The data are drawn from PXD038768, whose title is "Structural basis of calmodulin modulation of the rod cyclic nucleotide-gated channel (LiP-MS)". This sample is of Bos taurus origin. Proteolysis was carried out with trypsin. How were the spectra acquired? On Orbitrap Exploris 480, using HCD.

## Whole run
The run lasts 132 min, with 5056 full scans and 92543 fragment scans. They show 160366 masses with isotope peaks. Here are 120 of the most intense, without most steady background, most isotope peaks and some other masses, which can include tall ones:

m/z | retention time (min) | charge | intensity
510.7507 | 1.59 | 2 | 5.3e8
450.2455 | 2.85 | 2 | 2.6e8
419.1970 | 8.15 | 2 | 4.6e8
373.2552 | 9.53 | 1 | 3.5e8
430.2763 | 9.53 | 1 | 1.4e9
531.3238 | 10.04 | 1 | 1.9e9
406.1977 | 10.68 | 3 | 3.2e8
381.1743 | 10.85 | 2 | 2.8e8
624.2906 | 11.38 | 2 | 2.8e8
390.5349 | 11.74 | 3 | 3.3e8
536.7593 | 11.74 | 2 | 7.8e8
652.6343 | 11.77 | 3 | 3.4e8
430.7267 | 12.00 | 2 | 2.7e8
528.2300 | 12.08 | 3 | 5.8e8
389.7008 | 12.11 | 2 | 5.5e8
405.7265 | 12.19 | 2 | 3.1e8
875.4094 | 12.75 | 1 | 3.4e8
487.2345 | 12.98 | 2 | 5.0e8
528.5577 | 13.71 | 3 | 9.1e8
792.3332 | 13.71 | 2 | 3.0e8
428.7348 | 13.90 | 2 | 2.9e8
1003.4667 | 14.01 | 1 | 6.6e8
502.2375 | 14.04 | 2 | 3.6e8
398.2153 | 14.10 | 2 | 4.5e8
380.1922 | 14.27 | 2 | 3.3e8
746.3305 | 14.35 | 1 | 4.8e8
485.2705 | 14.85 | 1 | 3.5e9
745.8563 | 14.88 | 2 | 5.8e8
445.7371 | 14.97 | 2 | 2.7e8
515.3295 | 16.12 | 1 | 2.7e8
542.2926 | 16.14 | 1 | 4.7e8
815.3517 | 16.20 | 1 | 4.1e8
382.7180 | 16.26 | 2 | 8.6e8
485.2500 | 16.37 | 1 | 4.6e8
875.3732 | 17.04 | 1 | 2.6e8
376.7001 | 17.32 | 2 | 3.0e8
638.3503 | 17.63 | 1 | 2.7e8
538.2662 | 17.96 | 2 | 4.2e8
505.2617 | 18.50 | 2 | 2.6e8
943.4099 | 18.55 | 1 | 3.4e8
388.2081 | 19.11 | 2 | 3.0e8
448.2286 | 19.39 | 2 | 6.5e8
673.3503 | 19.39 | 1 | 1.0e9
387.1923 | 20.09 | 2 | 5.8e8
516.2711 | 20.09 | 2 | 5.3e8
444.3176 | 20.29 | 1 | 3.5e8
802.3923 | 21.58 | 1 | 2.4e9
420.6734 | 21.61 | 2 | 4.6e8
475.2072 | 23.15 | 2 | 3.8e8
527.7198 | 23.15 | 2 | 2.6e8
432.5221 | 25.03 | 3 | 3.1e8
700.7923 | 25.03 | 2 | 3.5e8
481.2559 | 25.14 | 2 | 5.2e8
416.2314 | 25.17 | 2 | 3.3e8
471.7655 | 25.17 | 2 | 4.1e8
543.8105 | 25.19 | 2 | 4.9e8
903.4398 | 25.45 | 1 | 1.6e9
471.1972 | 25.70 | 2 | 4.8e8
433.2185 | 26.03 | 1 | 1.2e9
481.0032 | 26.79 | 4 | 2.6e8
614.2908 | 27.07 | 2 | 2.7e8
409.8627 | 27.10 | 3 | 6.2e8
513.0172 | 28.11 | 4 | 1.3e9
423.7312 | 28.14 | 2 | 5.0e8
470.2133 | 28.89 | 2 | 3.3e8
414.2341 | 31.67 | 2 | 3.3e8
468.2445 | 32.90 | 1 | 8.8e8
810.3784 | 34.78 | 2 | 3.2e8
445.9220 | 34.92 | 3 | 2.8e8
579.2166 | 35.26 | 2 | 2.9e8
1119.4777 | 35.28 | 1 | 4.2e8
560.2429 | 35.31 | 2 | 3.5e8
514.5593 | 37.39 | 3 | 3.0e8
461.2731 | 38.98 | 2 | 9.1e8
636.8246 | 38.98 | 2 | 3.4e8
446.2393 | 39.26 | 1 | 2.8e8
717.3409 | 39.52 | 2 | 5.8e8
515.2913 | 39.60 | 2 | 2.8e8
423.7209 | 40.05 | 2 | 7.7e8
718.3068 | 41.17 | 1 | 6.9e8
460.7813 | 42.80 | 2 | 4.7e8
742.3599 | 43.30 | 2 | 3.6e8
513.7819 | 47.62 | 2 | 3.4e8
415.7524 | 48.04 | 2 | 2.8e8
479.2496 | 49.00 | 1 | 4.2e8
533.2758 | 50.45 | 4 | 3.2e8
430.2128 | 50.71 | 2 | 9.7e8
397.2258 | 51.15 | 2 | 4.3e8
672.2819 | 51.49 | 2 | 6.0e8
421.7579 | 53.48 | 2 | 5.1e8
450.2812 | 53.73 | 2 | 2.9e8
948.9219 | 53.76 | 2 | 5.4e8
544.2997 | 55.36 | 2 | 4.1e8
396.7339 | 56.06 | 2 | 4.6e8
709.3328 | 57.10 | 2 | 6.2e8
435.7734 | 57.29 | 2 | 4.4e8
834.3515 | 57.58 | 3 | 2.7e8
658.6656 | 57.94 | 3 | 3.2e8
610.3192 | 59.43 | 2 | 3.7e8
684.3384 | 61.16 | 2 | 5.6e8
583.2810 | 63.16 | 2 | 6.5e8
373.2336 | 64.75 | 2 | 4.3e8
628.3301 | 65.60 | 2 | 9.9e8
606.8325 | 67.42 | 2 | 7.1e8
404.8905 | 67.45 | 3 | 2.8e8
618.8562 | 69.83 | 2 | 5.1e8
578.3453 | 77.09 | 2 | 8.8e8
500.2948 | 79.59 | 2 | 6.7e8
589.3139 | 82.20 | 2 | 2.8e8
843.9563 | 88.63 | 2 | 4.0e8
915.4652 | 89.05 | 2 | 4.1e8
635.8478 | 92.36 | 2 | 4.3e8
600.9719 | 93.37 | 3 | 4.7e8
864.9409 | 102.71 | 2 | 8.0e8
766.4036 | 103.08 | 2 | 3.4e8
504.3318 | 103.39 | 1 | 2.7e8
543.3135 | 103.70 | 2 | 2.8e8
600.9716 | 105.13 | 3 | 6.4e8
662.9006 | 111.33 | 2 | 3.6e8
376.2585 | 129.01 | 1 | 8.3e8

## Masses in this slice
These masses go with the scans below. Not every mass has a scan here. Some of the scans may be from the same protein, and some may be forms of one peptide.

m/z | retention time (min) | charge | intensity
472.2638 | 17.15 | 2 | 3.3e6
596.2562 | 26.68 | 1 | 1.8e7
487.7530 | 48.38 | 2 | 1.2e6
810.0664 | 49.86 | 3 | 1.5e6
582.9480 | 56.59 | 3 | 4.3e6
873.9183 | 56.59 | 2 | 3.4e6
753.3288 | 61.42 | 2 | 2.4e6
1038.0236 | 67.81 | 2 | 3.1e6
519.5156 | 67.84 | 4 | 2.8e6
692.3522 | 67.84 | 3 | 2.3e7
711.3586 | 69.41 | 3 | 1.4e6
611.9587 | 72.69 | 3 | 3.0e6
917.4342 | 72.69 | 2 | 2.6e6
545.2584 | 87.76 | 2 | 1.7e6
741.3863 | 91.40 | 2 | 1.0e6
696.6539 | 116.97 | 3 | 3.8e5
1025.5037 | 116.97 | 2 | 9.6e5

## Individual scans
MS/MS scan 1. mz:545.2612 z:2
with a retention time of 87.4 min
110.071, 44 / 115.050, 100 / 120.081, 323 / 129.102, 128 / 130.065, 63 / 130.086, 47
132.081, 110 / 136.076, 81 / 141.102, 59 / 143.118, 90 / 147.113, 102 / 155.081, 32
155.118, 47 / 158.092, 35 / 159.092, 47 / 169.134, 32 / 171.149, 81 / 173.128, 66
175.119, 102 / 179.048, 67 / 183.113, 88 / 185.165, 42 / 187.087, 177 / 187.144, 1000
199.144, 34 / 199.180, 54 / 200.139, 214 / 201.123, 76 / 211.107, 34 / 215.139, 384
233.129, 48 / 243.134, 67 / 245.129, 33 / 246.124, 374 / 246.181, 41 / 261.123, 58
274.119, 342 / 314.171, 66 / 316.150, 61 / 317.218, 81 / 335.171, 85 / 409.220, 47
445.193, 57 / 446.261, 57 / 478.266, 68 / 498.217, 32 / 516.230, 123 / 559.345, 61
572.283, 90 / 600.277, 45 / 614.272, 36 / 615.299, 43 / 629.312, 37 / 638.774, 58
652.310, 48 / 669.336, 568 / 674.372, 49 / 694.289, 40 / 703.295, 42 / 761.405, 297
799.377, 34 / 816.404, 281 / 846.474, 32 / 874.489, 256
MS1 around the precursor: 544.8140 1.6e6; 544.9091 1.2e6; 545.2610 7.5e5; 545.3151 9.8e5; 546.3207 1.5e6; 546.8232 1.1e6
Interpreted peaks: 175.119 = y(1)+ +R; 409.220 = y(3)+ +YA; 572.283 = y(4)+ +Y; 669.336 = y(5)+ +P; 335.171 = y(5)++; 816.404 = y(6)+ +F; 274.119 = b(2)+ +SW; 158.092 = y(1)-NH3+; 652.310 = y(5)-NH3+; 799.377 = y(6)-NH3+; 246.124 = a(2)+; 120.081 = Imm-F; 136.076 = Imm-Y; 159.092 = Imm-W
Putative IDs: {"SWFPYYAR": "99%"}
From: Lactadherin (MFGE8, Q95114)

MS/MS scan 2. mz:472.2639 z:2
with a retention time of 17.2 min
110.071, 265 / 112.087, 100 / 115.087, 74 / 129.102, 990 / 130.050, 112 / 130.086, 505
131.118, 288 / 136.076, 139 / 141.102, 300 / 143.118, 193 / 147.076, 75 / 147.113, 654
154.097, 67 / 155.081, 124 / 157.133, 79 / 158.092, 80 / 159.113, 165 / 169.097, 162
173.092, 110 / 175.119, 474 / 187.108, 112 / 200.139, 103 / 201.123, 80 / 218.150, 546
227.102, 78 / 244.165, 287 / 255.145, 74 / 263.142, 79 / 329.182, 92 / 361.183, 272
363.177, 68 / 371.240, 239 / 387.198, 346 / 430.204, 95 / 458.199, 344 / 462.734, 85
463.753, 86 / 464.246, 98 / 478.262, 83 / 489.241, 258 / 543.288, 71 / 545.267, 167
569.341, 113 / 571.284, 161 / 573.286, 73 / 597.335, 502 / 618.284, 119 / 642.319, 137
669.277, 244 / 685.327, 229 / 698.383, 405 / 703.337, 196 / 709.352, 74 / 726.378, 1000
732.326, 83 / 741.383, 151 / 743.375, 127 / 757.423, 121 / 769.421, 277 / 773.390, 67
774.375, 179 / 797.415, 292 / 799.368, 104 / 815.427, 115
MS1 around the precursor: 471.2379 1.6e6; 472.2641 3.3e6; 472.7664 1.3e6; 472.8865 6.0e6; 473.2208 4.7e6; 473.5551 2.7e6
Interpreted peaks: 147.113 = y(1)+ +K; 218.150 = y(2)+ +A; 573.286 = y(5)+ +PEE; 371.240 = b(3)+ +RIT; 597.335 = b(5)+ +PE; 726.378 = b(6)+ +E; 797.415 = b(7)+ +A; 129.102 = y(1)-H2O+; 130.086 = y(1)-NH3+; 200.139 = y(2)-H2O+; 201.123 = y(2)-NH3+; 329.182 = y(3)-H2O+; 709.352 = b(6)-NH3+; 569.341 = a(5)+; 698.383 = a(6)+; 769.421 = a(7)+; 463.753 = parent-NH3++; 112.087 = Imm-R-NH3
Putative IDs: {"RITPEEAK": "95%"}
From: Small ribosomal subunit protein eS4 (RPS4, P79103)

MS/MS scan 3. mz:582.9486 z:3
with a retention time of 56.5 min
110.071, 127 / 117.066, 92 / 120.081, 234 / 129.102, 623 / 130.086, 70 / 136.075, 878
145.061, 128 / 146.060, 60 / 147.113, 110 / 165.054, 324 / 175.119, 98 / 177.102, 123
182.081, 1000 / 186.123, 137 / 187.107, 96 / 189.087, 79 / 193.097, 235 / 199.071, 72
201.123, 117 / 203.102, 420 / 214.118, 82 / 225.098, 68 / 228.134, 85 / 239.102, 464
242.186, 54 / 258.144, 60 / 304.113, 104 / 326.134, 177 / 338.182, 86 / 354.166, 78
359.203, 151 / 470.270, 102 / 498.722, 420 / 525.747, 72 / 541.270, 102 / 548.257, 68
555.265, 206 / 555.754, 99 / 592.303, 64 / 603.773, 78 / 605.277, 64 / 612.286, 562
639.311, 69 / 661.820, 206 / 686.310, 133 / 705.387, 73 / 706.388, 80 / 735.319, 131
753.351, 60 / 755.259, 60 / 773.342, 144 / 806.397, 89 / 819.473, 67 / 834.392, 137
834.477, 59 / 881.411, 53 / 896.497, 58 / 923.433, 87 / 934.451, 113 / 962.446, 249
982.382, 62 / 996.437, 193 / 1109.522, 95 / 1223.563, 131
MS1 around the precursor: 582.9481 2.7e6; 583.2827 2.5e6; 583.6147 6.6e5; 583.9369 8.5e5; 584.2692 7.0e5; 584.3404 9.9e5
Interpreted peaks: 182.081 = y(1)+ +Y; 239.102 = y(2)+ +G; 326.134 = y(3)+ +S; 242.186 = b(2)+ +IK; 753.351 = b(7)+; 881.411 = b(8)+ +Q; 996.437 = b(9)+ +D; 498.722 = b(9)++; 1109.522 = b(10)+ +I; 555.265 = b(10)++; 1223.563 = b(11)+ +N; 612.286 = b(11)++; 661.820 = b(12)++ +V; 603.773 = b(11)-NH3++; 117.066 = int. SG-CO; 145.061 = int. SG; 186.123 = int. NV-CO; 187.107 = int. VS; 214.118 = int. NV; 228.134 = int. IN; 110.071 = Imm-H; 136.075 = Imm-Y
Putative IDs: {"IKHDSGDQDINVVSGY": "98%"}
From: 5'-nucleotidase (NT5E, Q05927)

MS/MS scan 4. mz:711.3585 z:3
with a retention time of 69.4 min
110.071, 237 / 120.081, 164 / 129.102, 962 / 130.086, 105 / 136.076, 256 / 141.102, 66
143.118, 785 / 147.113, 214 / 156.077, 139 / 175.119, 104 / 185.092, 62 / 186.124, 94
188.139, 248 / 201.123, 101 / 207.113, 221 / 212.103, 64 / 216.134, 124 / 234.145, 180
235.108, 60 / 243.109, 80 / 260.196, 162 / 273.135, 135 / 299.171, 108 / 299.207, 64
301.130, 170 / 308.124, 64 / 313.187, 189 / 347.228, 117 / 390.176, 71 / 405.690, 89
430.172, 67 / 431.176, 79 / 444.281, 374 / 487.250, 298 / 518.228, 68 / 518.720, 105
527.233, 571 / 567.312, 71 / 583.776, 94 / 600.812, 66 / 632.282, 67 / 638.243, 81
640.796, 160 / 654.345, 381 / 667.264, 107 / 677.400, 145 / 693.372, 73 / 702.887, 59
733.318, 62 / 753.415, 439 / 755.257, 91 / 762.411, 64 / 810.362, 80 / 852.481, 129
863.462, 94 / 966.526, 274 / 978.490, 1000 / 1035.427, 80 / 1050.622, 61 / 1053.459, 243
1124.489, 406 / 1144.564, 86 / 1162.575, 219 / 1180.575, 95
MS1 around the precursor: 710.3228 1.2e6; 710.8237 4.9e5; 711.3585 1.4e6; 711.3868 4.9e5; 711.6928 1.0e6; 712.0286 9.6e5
Interpreted peaks: 147.113 = y(1)+ +K; 234.145 = y(2)+ +S; 347.228 = y(3)+ +I; 567.312 = y(5)+ +GY; 654.345 = y(6)+ +S; 753.415 = y(7)+ +V; 852.481 = y(8)+ +V; 966.526 = y(9)+ +N; 299.207 = b(2)+ +[Carbamidomethyl]-IK; 405.690 = b(7)++; 1053.459 = b(9)+ +QD; 527.233 = b(9)++; 583.776 = b(10)++ +I; 640.796 = b(11)++ +N; 129.102 = y(1)-H2O+; 130.086 = y(1)-NH3+; 216.134 = y(2)-H2O+; 141.102 = b(2)-H2O++; 518.228 = b(9)-H2O++; 518.720 = b(9)-NH3++; 632.282 = b(11)-NH3++; 143.118 = a(1)+; 201.123 = int. IS; 308.124 = int. SGY; 313.187 = int. NVV; 110.071 = Imm-H; 136.076 = Imm-Y
Putative IDs: {"[Carbamidomethyl]-IKHDSGDQDINVVSGYISK": "35%", "IKH[Carbamidomethyl]DSGDQDINVVSGYISK": "15%", "IK[Carbamidomethyl]HDSGDQDINVVSGYISK": "15%"}
The doubt is over which residue is modified.
From: 5'-nucleotidase (NT5E, Q05927), if the peptide is right

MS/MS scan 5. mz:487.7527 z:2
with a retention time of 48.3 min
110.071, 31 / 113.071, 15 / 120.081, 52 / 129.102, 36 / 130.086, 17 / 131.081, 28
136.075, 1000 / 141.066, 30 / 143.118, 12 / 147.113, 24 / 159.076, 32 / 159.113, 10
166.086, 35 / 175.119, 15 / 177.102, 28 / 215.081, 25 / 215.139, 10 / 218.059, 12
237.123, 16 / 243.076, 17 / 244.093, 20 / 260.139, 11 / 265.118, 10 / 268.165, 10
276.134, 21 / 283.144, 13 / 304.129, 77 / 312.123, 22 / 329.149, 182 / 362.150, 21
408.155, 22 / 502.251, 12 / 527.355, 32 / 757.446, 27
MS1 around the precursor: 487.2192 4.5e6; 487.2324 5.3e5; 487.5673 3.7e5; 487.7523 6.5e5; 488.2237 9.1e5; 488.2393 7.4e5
Interpreted peaks: 147.113 = y(1)+ +K; 527.355 = y(5)+; 757.446 = y(7)+ +TE; 218.059 = b(2)+ +GC[Carbamidomethyl]; 129.102 = y(1)-H2O+; 130.086 = y(1)-NH3+
Putative IDs: {"GC[Carbamidomethyl]TEPLGLK": "55%"}
From: Lactadherin (MFGE8, Q95114), if the peptide is right

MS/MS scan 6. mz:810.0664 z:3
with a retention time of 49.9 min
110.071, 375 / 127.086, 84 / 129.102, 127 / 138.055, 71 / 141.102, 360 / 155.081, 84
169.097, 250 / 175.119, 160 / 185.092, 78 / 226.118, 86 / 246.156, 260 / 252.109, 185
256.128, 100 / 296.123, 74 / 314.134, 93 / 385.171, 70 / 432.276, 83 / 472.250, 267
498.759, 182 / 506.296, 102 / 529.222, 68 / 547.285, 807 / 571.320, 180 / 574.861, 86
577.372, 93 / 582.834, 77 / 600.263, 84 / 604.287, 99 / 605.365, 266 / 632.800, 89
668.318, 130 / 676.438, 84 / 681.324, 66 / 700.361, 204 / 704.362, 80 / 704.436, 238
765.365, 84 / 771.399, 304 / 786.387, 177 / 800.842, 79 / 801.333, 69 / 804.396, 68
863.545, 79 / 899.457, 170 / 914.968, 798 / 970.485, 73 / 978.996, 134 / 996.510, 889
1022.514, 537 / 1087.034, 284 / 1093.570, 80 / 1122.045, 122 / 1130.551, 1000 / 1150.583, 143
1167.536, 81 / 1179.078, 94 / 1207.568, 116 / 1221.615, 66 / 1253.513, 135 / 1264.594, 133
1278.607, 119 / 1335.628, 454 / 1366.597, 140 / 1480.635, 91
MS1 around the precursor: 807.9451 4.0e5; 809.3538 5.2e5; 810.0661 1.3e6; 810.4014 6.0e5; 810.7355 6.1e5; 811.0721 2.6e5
Interpreted peaks: 175.119 = y(1)+ +R; 246.156 = y(2)+ +A; 472.250 = y(4)+ +PE; 571.320 = y(5)+ +V; 700.361 = y(6)+ +E; 771.399 = y(7)+ +A; 899.457 = y(8)+ +Q; 996.510 = y(9)+ +P; 498.759 = y(9)++; 1093.570 = y(10)+ +P; 547.285 = y(10)++; 1150.583 = y(11)+ +G; 1221.615 = y(12)+ +A; 914.968 = y(17)++; 978.996 = y(18)++ +Q; 1022.514 = y(19)++ +S; 1087.034 = y(20)++ +E; 1130.551 = y(21)++ +S; 1179.078 = y(22)++ +P; 786.387 = y(22)+++; 169.097 = b(2)+ +AP; 256.128 = b(3)+ +S; 385.171 = b(4)+ +E; 600.263 = b(6)+ +SQ; 1207.568 = b(11)+; 604.287 = b(11)++; 1278.607 = b(12)+ +A; 1335.628 = b(13)+ +G; 668.318 = b(13)++; 765.365 = b(15)++ +PP; 970.485 = y(18)-NH3++; 1122.045 = y(21)-NH3++; 141.102 = a(2)+; 804.396 = parent-NH3+++; 127.086 = int. GP-CO; 155.081 = int. GP; 185.092 = int. PS; 226.118 = int. QP; 296.123 = int. PSE-H2O; 314.134 = int. PSE; 529.222 = int. PSESQ
Putative IDs: {"APSESQPRPQEAGPPQAEVPEAR": "99%"}
From: Golgi membrane protein 1 (GOLM1, A0AAA9SKW7)

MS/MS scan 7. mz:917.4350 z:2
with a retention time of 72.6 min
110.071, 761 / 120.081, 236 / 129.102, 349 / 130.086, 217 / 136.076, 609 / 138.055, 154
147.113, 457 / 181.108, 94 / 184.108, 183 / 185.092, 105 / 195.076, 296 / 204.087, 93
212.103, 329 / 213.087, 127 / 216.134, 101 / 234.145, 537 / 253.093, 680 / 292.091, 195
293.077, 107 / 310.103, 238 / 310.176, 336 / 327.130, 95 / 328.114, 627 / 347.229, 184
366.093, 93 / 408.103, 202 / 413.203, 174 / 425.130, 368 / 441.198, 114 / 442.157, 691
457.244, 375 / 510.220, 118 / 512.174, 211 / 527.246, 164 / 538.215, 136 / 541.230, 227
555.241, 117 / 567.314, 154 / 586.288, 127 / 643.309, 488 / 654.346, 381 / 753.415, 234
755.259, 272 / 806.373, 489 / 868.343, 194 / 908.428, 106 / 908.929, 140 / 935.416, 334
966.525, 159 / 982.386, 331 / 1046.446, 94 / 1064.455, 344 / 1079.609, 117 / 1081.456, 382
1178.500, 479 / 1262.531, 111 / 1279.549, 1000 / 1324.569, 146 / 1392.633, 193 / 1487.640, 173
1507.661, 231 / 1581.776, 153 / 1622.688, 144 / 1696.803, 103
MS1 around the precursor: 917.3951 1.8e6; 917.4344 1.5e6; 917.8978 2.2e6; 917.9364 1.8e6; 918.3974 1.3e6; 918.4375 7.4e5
Interpreted peaks: 147.113 = y(1)+ +K; 234.145 = y(2)+ +S; 347.229 = y(3)+ +I; 567.314 = y(5)+ +GY; 654.346 = y(6)+ +S; 753.415 = y(7)+ +V; 966.525 = y(9)+ +NV; 1079.609 = y(10)+ +I; 1581.776 = y(15)+; 1696.803 = y(16)+ +D; 253.093 = b(2)+ +HD; 512.174 = b(5)+ +SGD; 755.259 = b(7)+ +QD; 868.343 = b(8)+ +I; 982.386 = b(9)+ +N; 1081.456 = b(10)+ +V; 541.230 = b(10)++; 1324.569 = b(13)+ +VSG; 1487.640 = b(14)+ +Y; 129.102 = y(1)-H2O+; 130.086 = y(1)-NH3+; 216.134 = y(2)-H2O+; 908.428 = parent-H2O++; 908.929 = parent-NH3++; 110.071 = Imm-H; 136.076 = Imm-Y
Putative IDs: {"HDSGDQDINVVSGYISK": "99%"}
From: 5'-nucleotidase (NT5E, Q05927)

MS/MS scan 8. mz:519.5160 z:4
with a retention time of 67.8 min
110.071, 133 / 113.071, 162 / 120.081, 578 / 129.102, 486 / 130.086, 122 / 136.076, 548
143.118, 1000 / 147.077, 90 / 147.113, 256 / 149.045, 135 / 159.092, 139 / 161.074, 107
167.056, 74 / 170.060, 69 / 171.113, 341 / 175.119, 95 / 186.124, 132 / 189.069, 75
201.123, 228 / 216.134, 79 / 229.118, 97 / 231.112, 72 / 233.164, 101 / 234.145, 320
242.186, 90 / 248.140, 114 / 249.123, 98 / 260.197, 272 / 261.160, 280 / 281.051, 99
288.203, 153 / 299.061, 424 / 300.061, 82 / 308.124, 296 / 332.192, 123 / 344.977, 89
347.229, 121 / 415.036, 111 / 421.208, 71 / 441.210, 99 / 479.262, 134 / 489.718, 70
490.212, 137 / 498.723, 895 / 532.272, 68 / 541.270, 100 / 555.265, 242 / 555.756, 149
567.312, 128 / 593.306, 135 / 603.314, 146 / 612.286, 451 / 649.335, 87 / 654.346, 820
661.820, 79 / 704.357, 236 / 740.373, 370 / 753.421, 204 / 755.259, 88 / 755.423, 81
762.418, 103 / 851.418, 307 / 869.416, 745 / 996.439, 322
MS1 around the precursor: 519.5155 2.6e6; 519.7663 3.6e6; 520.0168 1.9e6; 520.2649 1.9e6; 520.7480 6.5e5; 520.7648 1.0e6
Compared with scan 7, this peptide measures about 241.18 Da heavier. The peaks in common include scan 7's y(1)+, y(2)+, y(3)+, y(5)+, y(6)+ and y(7)+. Shifted by that mass, divided by the ion's charge: that scan's b(7)+ to 996.439 (b(9)+ here), b(10)++ to 661.820 (b(12)++ here).
Interpreted peaks: 147.113 = y(1)+ +K; 234.145 = y(2)+ +S; 347.229 = y(3)+ +I; 567.312 = y(5)+ +GY; 654.346 = y(6)+ +S; 753.421 = y(7)+ +V; 242.186 = b(2)+ +IK; 441.210 = b(8)++; 996.439 = b(9)+ +D; 498.723 = b(9)++; 555.265 = b(10)++ +I; 612.286 = b(11)++ +N; 661.820 = b(12)++ +V; 129.102 = y(1)-H2O+; 130.086 = y(1)-NH3+; 216.134 = y(2)-H2O+; 489.718 = b(9)-H2O++; 490.212 = b(9)-NH3++; 308.124 = int. SGY; 421.208 = int. SGYI; 110.071 = Imm-H; 136.076 = Imm-Y
Putative IDs: {"IKHDSGDQDINVVSGYISK": "99%"}
From: 5'-nucleotidase (NT5E, Q05927)

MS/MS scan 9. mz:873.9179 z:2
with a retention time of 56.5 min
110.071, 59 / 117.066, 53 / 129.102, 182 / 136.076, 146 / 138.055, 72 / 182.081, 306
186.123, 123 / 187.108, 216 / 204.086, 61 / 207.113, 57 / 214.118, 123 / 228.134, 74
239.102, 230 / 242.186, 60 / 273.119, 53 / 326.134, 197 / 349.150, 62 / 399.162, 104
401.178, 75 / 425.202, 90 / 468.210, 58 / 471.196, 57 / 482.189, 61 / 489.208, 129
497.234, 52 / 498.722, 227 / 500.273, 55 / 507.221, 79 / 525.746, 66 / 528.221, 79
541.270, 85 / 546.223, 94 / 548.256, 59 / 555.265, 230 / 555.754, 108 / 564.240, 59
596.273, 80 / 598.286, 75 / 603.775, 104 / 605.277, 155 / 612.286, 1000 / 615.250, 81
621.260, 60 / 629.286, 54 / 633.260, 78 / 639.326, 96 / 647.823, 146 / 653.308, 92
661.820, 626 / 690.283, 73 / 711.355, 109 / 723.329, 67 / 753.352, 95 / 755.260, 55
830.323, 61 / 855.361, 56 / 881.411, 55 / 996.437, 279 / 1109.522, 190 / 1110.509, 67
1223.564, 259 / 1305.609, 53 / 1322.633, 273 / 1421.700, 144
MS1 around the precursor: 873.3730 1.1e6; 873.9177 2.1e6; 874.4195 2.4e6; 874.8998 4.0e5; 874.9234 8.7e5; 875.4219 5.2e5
Same neutral mass as scan 3, at another charge and at about the same time. Shared peaks include that scan's b(10)+, b(10)++, b(11)+, b(11)++, b(12)++, y(1)+, y(2)+ and y(3)+.
Interpreted peaks: 182.081 = y(1)+ +Y; 239.102 = y(2)+ +G; 326.134 = y(3)+ +S; 425.202 = y(4)+ +V; 242.186 = b(2)+ +IK; 753.352 = b(7)+; 881.411 = b(8)+ +Q; 996.437 = b(9)+ +D; 498.722 = b(9)++; 1109.522 = b(10)+ +I; 555.265 = b(10)++; 1223.564 = b(11)+ +N; 612.286 = b(11)++; 1322.633 = b(12)+ +V; 661.820 = b(12)++; 1421.700 = b(13)+ +V; 711.355 = b(13)++; 603.775 = b(11)-NH3++; 1305.609 = b(12)-NH3+; 653.308 = b(12)-NH3++; 186.123 = int. NV-CO; 187.108 = int. VS; 214.118 = int. NV; 228.134 = int. IN; 110.071 = Imm-H; 136.076 = Imm-Y
Putative IDs: {"IKHDSGDQDINVVSGY": "95%"}
From: 5'-nucleotidase (NT5E, Q05927)

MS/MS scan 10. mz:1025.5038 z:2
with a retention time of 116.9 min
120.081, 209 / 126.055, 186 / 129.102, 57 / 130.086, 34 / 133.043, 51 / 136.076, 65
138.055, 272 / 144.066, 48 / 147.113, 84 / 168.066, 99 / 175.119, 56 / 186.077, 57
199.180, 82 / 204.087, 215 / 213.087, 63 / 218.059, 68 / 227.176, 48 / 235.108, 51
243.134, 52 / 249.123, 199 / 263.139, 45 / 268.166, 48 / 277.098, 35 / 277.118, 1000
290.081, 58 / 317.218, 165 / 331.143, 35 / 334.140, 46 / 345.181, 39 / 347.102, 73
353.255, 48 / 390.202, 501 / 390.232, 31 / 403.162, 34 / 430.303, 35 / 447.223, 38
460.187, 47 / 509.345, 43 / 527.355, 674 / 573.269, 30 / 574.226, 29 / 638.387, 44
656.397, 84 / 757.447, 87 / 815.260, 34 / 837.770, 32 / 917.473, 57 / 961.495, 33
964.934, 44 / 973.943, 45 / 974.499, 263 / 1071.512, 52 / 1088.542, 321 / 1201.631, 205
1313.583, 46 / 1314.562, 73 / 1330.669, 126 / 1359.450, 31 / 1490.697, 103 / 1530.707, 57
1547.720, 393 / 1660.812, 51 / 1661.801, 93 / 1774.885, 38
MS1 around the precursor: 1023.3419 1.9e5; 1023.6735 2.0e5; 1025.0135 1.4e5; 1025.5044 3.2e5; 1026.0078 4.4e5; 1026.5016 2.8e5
Interpreted peaks: 147.113 = y(1)+ +K; 317.218 = y(3)+ +GL; 430.303 = y(4)+ +L; 527.355 = y(5)+ +P; 656.397 = y(6)+ +E; 757.447 = y(7)+ +T; 917.473 = y(8)+ +C[Carbamidomethyl]; 974.499 = y(9)+ +G; 1088.542 = y(10)+ +N; 1201.631 = y(11)+ +L; 1330.669 = y(12)+ +E; 1490.697 = y(13)+ +C[Carbamidomethyl]; 1547.720 = y(14)+ +G; 1660.812 = y(15)+ +L; 277.118 = b(2)+ +FE; 390.202 = b(3)+ +L; 129.102 = y(1)-H2O+; 130.086 = y(1)-NH3+; 638.387 = y(6)-H2O+; 1071.512 = y(10)-NH3+; 1530.707 = y(14)-NH3+; 249.123 = a(2)+; 199.180 = int. LL-CO; 218.059 = int. GC[Carbamidomethyl]; 227.176 = int. LL; 243.134 = int. EL; 268.166 = int. PLG; 290.081 = int. C[Carbamidomethyl]E; 331.143 = int. LGC[Carbamidomethyl]; 347.102 = int. GC[Carbamidomethyl]E; 403.162 = int. C[Carbamidomethyl]EL; 460.187 = int. LGC[Carbamidomethyl]E; 120.081 = Imm-F; 133.043 = Imm-C(cam); 1661.801 = y(15)+ 13C
Putative IDs: {"FELLGC[Carbamidomethyl]ELNGC[Carbamidomethyl]TEPLGLK": "99%"}
From: Lactadherin (MFGE8, Q95114)

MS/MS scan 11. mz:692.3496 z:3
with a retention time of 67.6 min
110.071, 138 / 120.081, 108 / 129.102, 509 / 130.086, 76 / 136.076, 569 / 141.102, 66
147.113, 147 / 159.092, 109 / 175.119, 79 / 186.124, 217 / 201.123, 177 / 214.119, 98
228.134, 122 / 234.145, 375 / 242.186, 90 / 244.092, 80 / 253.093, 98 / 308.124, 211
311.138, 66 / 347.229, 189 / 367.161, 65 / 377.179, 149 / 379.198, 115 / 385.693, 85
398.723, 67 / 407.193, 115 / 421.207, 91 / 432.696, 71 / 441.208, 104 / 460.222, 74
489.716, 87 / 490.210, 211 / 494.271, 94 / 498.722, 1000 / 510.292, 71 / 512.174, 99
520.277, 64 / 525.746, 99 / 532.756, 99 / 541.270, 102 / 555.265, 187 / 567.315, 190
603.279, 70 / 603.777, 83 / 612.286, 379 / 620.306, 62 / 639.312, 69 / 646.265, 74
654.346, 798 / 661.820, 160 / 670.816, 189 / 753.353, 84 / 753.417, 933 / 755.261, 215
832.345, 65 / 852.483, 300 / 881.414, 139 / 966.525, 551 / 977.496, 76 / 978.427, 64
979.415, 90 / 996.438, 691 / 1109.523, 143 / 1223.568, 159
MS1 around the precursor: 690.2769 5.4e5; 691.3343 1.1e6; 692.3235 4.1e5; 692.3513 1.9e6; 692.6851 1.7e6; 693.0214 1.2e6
The same neutral mass as scan 8, in a different charge state and at about the same time. Shared peaks include that scan's b(11)++, b(12)++, y(1)+, y(2)+, y(3)+, y(5)+, y(6)+ and y(7)+.
Interpreted peaks: 147.113 = y(1)+ +K; 234.145 = y(2)+ +S; 347.229 = y(3)+ +I; 510.292 = y(4)+ +Y; 567.315 = y(5)+ +G; 654.346 = y(6)+ +S; 753.417 = y(7)+ +V; 852.483 = y(8)+ +V; 966.525 = y(9)+ +N; 242.186 = b(2)+ +IK; 494.271 = b(4)+ +HD; 753.353 = b(7)+ +SGD; 377.179 = b(7)++; 881.414 = b(8)+ +Q; 441.208 = b(8)++; 996.438 = b(9)+ +D; 498.722 = b(9)++; 1109.523 = b(10)+ +I; 555.265 = b(10)++; 1223.568 = b(11)+ +N; 612.286 = b(11)++; 661.820 = b(12)++ +V; 129.102 = y(1)-H2O+; 130.086 = y(1)-NH3+; 432.696 = b(8)-NH3++; 978.427 = b(9)-H2O+; 979.415 = b(9)-NH3+; 489.716 = b(9)-H2O++; 490.210 = b(9)-NH3++; 603.279 = b(11)-H2O++; 603.777 = b(11)-NH3++; 186.124 = int. NV-CO; 201.123 = int. IS; 214.119 = int. NV; 228.134 = int. IN; 244.092 = int. DQ; 253.093 = int. HD; 308.124 = int. SGY; 407.193 = int. VSGY; 421.207 = int. SGYI; 110.071 = Imm-H; 136.076 = Imm-Y
Putative IDs: {"IKHDSGDQDINVVSGYISK": "99%"}
From: 5'-nucleotidase (NT5E, Q05927)

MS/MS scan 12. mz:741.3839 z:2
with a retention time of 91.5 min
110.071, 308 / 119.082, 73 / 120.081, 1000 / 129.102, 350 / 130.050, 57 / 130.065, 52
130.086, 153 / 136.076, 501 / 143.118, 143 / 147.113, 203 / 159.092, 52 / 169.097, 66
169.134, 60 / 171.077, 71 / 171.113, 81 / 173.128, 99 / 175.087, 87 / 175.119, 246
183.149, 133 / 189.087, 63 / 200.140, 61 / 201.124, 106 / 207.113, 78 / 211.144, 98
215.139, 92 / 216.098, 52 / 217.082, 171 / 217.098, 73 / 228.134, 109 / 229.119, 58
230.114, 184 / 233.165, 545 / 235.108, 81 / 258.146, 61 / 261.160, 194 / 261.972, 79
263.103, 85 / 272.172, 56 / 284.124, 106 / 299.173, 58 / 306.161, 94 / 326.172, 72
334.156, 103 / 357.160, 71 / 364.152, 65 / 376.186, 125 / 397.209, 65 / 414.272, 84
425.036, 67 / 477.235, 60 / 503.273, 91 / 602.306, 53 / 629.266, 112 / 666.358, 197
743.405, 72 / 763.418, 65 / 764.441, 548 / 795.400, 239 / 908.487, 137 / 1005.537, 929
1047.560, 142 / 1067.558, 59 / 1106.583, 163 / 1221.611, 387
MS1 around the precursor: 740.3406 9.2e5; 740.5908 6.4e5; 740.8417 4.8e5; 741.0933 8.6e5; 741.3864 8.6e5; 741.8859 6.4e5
Interpreted peaks: 175.119 = y(1)+ +R; 666.358 = y(5)+; 795.400 = y(6)+ +E; 908.487 = y(7)+ +L; 1005.537 = y(8)+ +P; 503.273 = y(8)++; 1106.583 = y(9)+ +T; 1221.611 = y(10)+ +D; 261.160 = b(2)+ +LF; 376.186 = b(3)+ +D; 477.235 = b(4)+ +T; 602.306 = y(10)-H2O++; 233.165 = a(2)+; 183.149 = int. PL-CO; 189.087 = int. DT-CO; 211.144 = int. PL; 217.082 = int. DT; 230.114 = int. TQ; 235.108 = int. FD-CO; 263.103 = int. FD; 364.152 = int. FDT; 120.081 = Imm-F; 136.076 = Imm-Y
Putative IDs: {"LFDTPLETQYVR": "99%"}
From: Lactadherin (MFGE8, Q95114)

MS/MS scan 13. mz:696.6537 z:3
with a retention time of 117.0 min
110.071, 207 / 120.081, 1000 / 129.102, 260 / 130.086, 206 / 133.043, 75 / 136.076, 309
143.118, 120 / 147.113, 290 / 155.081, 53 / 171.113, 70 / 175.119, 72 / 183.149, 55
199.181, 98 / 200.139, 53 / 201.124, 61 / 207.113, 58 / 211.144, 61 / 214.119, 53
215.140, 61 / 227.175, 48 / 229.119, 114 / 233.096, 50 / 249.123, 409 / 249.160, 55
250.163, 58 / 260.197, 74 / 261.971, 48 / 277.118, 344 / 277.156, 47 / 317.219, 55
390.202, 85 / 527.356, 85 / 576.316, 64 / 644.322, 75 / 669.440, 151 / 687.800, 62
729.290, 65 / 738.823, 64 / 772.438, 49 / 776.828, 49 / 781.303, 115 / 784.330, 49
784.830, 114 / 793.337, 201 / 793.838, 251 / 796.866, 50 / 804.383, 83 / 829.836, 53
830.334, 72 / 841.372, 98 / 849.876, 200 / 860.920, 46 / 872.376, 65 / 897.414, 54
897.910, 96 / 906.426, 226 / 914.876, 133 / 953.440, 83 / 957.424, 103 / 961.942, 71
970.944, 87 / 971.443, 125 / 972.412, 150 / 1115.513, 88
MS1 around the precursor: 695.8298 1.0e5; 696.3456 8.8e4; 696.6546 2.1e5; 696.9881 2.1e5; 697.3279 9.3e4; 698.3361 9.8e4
Interpreted peaks: 147.113 = y(1)+ +K; 260.197 = y(2)+ +L; 317.219 = y(3)+ +G; 527.356 = y(5)+ +PL; 793.337 = y(14)++; 849.876 = y(15)++ +L; 906.426 = y(16)++ +L; 970.944 = y(17)++ +E; 277.118 = b(2)+ +FE; 390.202 = b(3)+ +L; 129.102 = y(1)-H2O+; 130.086 = y(1)-NH3+; 784.330 = y(14)-H2O++; 784.830 = y(14)-NH3++; 841.372 = y(15)-NH3++; 897.414 = y(16)-H2O++; 897.910 = y(16)-NH3++; 961.942 = y(17)-H2O++; 249.123 = a(2)+; 143.118 = int. LG-CO; 171.113 = int. LG; 183.149 = int. PL-CO; 199.181 = int. LL-CO; 211.144 = int. PL; 227.175 = int. LL; 120.081 = Imm-F; 133.043 = Imm-C(cam); 793.838 = y(14)++ 13C; 971.443 = y(17)++ 13C
Putative IDs: {"FELLGC[Carbamidomethyl]ELNGC[Carbamidomethyl]TEPLGLK, carrying a calcium ion in place of two protons (+37.947 Da) at an undetermined site": "40%"}
From: Lactadherin (MFGE8, Q95114), if the peptide is right

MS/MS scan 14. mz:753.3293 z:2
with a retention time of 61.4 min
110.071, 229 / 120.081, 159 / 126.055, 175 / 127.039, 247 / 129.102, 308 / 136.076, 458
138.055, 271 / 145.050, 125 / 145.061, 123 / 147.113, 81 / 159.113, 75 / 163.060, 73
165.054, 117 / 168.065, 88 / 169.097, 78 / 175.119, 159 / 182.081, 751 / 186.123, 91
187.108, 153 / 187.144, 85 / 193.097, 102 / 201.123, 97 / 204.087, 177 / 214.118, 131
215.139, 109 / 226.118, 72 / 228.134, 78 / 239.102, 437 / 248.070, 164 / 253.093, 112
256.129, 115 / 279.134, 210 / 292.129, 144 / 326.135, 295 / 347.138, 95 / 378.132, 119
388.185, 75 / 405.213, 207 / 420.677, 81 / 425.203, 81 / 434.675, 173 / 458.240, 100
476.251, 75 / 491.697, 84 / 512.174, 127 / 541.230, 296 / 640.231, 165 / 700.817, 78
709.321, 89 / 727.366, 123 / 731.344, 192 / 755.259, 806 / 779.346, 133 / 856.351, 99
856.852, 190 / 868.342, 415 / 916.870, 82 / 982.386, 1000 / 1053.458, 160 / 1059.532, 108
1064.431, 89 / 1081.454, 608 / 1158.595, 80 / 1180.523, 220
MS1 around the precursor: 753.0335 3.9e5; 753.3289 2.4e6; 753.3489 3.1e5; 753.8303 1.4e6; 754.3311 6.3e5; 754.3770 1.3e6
Against scan 9, this peptide measures about 241.18 Da lighter. The peaks in common include that scan's y(1)+, y(2)+, y(3)+ and y(4)+. Moved by the same mass, divided by the ion's charge: that scan's b(7)+ to 512.174 (b(5)+ here), b(8)+ to 640.231 (b(6)+ here), b(9)+ to 755.259 (b(7)+ here), b(9)++ to 378.132 (b(7)++ here), b(10)+ to 868.342 (b(8)+ here).
Interpreted peaks: 182.081 = y(1)+ +Y; 239.102 = y(2)+ +G; 326.135 = y(3)+ +S; 425.203 = y(4)+ +V; 253.093 = b(2)+ +HD; 512.174 = b(5)+ +SGD; 640.231 = b(6)+ +Q; 755.259 = b(7)+ +D; 378.132 = b(7)++; 868.342 = b(8)+ +I; 434.675 = b(8)++; 982.386 = b(9)+ +N; 491.697 = b(9)++; 1081.454 = b(10)+ +V; 541.230 = b(10)++; 1180.523 = b(11)+ +V; 1064.431 = b(10)-NH3+; 1053.458 = a(10)+; 145.061 = int. SG; 159.113 = int. VS-CO; 169.097 = int. VS-H2O; 186.123 = int. NV-CO; 187.108 = int. VS; 214.118 = int. NV; 228.134 = int. IN; 110.071 = Imm-H; 136.076 = Imm-Y
Putative IDs: {"HDSGDQDINVVSGY": "99%"}
From: 5'-nucleotidase (NT5E, Q05927)

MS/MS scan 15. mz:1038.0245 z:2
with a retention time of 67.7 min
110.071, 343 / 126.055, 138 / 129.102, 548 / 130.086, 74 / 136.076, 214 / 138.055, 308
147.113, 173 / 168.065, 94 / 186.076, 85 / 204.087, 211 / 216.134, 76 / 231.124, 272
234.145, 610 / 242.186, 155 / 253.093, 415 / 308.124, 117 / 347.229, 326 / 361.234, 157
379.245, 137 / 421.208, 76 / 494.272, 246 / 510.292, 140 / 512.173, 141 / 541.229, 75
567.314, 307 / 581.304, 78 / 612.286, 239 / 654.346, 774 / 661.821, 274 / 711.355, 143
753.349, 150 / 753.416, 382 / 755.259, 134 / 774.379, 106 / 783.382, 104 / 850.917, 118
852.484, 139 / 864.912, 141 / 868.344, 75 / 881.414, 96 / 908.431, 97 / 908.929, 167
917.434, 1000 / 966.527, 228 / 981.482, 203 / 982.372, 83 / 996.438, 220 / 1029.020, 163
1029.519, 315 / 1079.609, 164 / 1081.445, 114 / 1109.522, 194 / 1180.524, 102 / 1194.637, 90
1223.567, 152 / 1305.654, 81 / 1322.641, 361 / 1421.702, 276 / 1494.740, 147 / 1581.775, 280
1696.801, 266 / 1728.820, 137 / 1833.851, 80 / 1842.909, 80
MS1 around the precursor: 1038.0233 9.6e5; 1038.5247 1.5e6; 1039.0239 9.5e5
Same neutral mass as scan 8, at another charge and at about the same time. The peaks in common include scan 8's b(11)++, b(12)++, y(1)+, y(2)+, y(3)+, y(5)+, y(6)+ and y(7)+.
Interpreted peaks: 147.113 = y(1)+ +K; 234.145 = y(2)+ +S; 347.229 = y(3)+ +I; 510.292 = y(4)+ +Y; 567.314 = y(5)+ +G; 654.346 = y(6)+ +S; 753.416 = y(7)+ +V; 852.484 = y(8)+ +V; 966.527 = y(9)+ +N; 1079.609 = y(10)+ +I; 1194.637 = y(11)+ +D; 1494.740 = y(14)+ +GDQ; 1581.775 = y(15)+ +S; 1696.801 = y(16)+ +D; 1833.851 = y(17)+ +H; 917.434 = y(17)++; 981.482 = y(18)++ +K; 242.186 = b(2)+ +IK; 379.245 = b(3)+ +H; 494.272 = b(4)+ +D; 581.304 = b(5)+ +S; 753.349 = b(7)+ +GD; 881.414 = b(8)+ +Q; 996.438 = b(9)+ +D; 1109.522 = b(10)+ +I; 1223.567 = b(11)+ +N; 612.286 = b(11)++; 1322.641 = b(12)+ +V; 661.821 = b(12)++; 1421.702 = b(13)+ +V; 711.355 = b(13)++; 783.382 = b(15)++ +SG; 1728.820 = b(16)+ +Y; 864.912 = b(16)++; 129.102 = y(1)-H2O+; 130.086 = y(1)-NH3+; 216.134 = y(2)-H2O+; 908.431 = y(17)-H2O++; 908.929 = y(17)-NH3++; 361.234 = b(3)-H2O+; 774.379 = b(15)-H2O++; 1029.020 = parent-H2O++; 1029.519 = parent-NH3++; 253.093 = int. HD; 308.124 = int. SGY; 421.208 = int. SGYI; 110.071 = Imm-H; 136.076 = Imm-Y
Putative IDs: {"IKHDSGDQDINVVSGYISK": "99%"}
From: 5'-nucleotidase (NT5E, Q05927)

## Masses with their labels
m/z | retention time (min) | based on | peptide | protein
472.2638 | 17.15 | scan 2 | RITPEEAK | RPS4
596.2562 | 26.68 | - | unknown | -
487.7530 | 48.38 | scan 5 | GC[Carbamidomethyl]TEPLGLK (uncertain) | MFGE8, if the peptide is right
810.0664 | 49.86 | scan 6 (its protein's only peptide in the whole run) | APSESQPRPQEAGPPQAEVPEAR | GOLM1 (rests on one peptide)
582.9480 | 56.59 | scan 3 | IKHDSGDQDINVVSGY | NT5E
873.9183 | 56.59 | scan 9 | IKHDSGDQDINVVSGY | NT5E
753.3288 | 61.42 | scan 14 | HDSGDQDINVVSGY | NT5E
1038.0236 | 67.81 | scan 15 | IKHDSGDQDINVVSGYISK | NT5E
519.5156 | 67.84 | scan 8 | IKHDSGDQDINVVSGYISK | NT5E
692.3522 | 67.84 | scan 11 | IKHDSGDQDINVVSGYISK | NT5E
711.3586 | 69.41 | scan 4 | [Carbamidomethyl]-IKHDSGDQDINVVSGYISK (only a guess) | NT5E, if the peptide is right
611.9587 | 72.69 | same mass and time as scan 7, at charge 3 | HDSGDQDINVVSGYISK | NT5E
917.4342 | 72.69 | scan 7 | HDSGDQDINVVSGYISK | NT5E
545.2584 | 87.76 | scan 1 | SWFPYYAR | MFGE8
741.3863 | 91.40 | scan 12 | LFDTPLETQYVR | MFGE8
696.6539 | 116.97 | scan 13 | FELLGC[Carbamidomethyl]ELNGC[Carbamidomethyl]TEPLGLK, carrying a calcium ion in place of two protons (+37.947 Da) at an undetermined site (only a guess) | MFGE8, if the peptide is right
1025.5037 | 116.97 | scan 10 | FELLGC[Carbamidomethyl]ELNGC[Carbamidomethyl]TEPLGLK | MFGE8

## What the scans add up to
- Scans 1, 10 and 12: 3 peptides of Lactadherin (MFGE8, Q95114). These scans cover residues 235-246, 260-277 and 301-308 of its 427 residues. Scans 5 and 13 may belong here too.
- Scans 3, 7, 8, 9, 11, 14 and 15: 4 peptides of 5'-nucleotidase (NT5E, Q05927). These scans cover residues 516-534 of its 574 residues. Scan 4 may belong here too.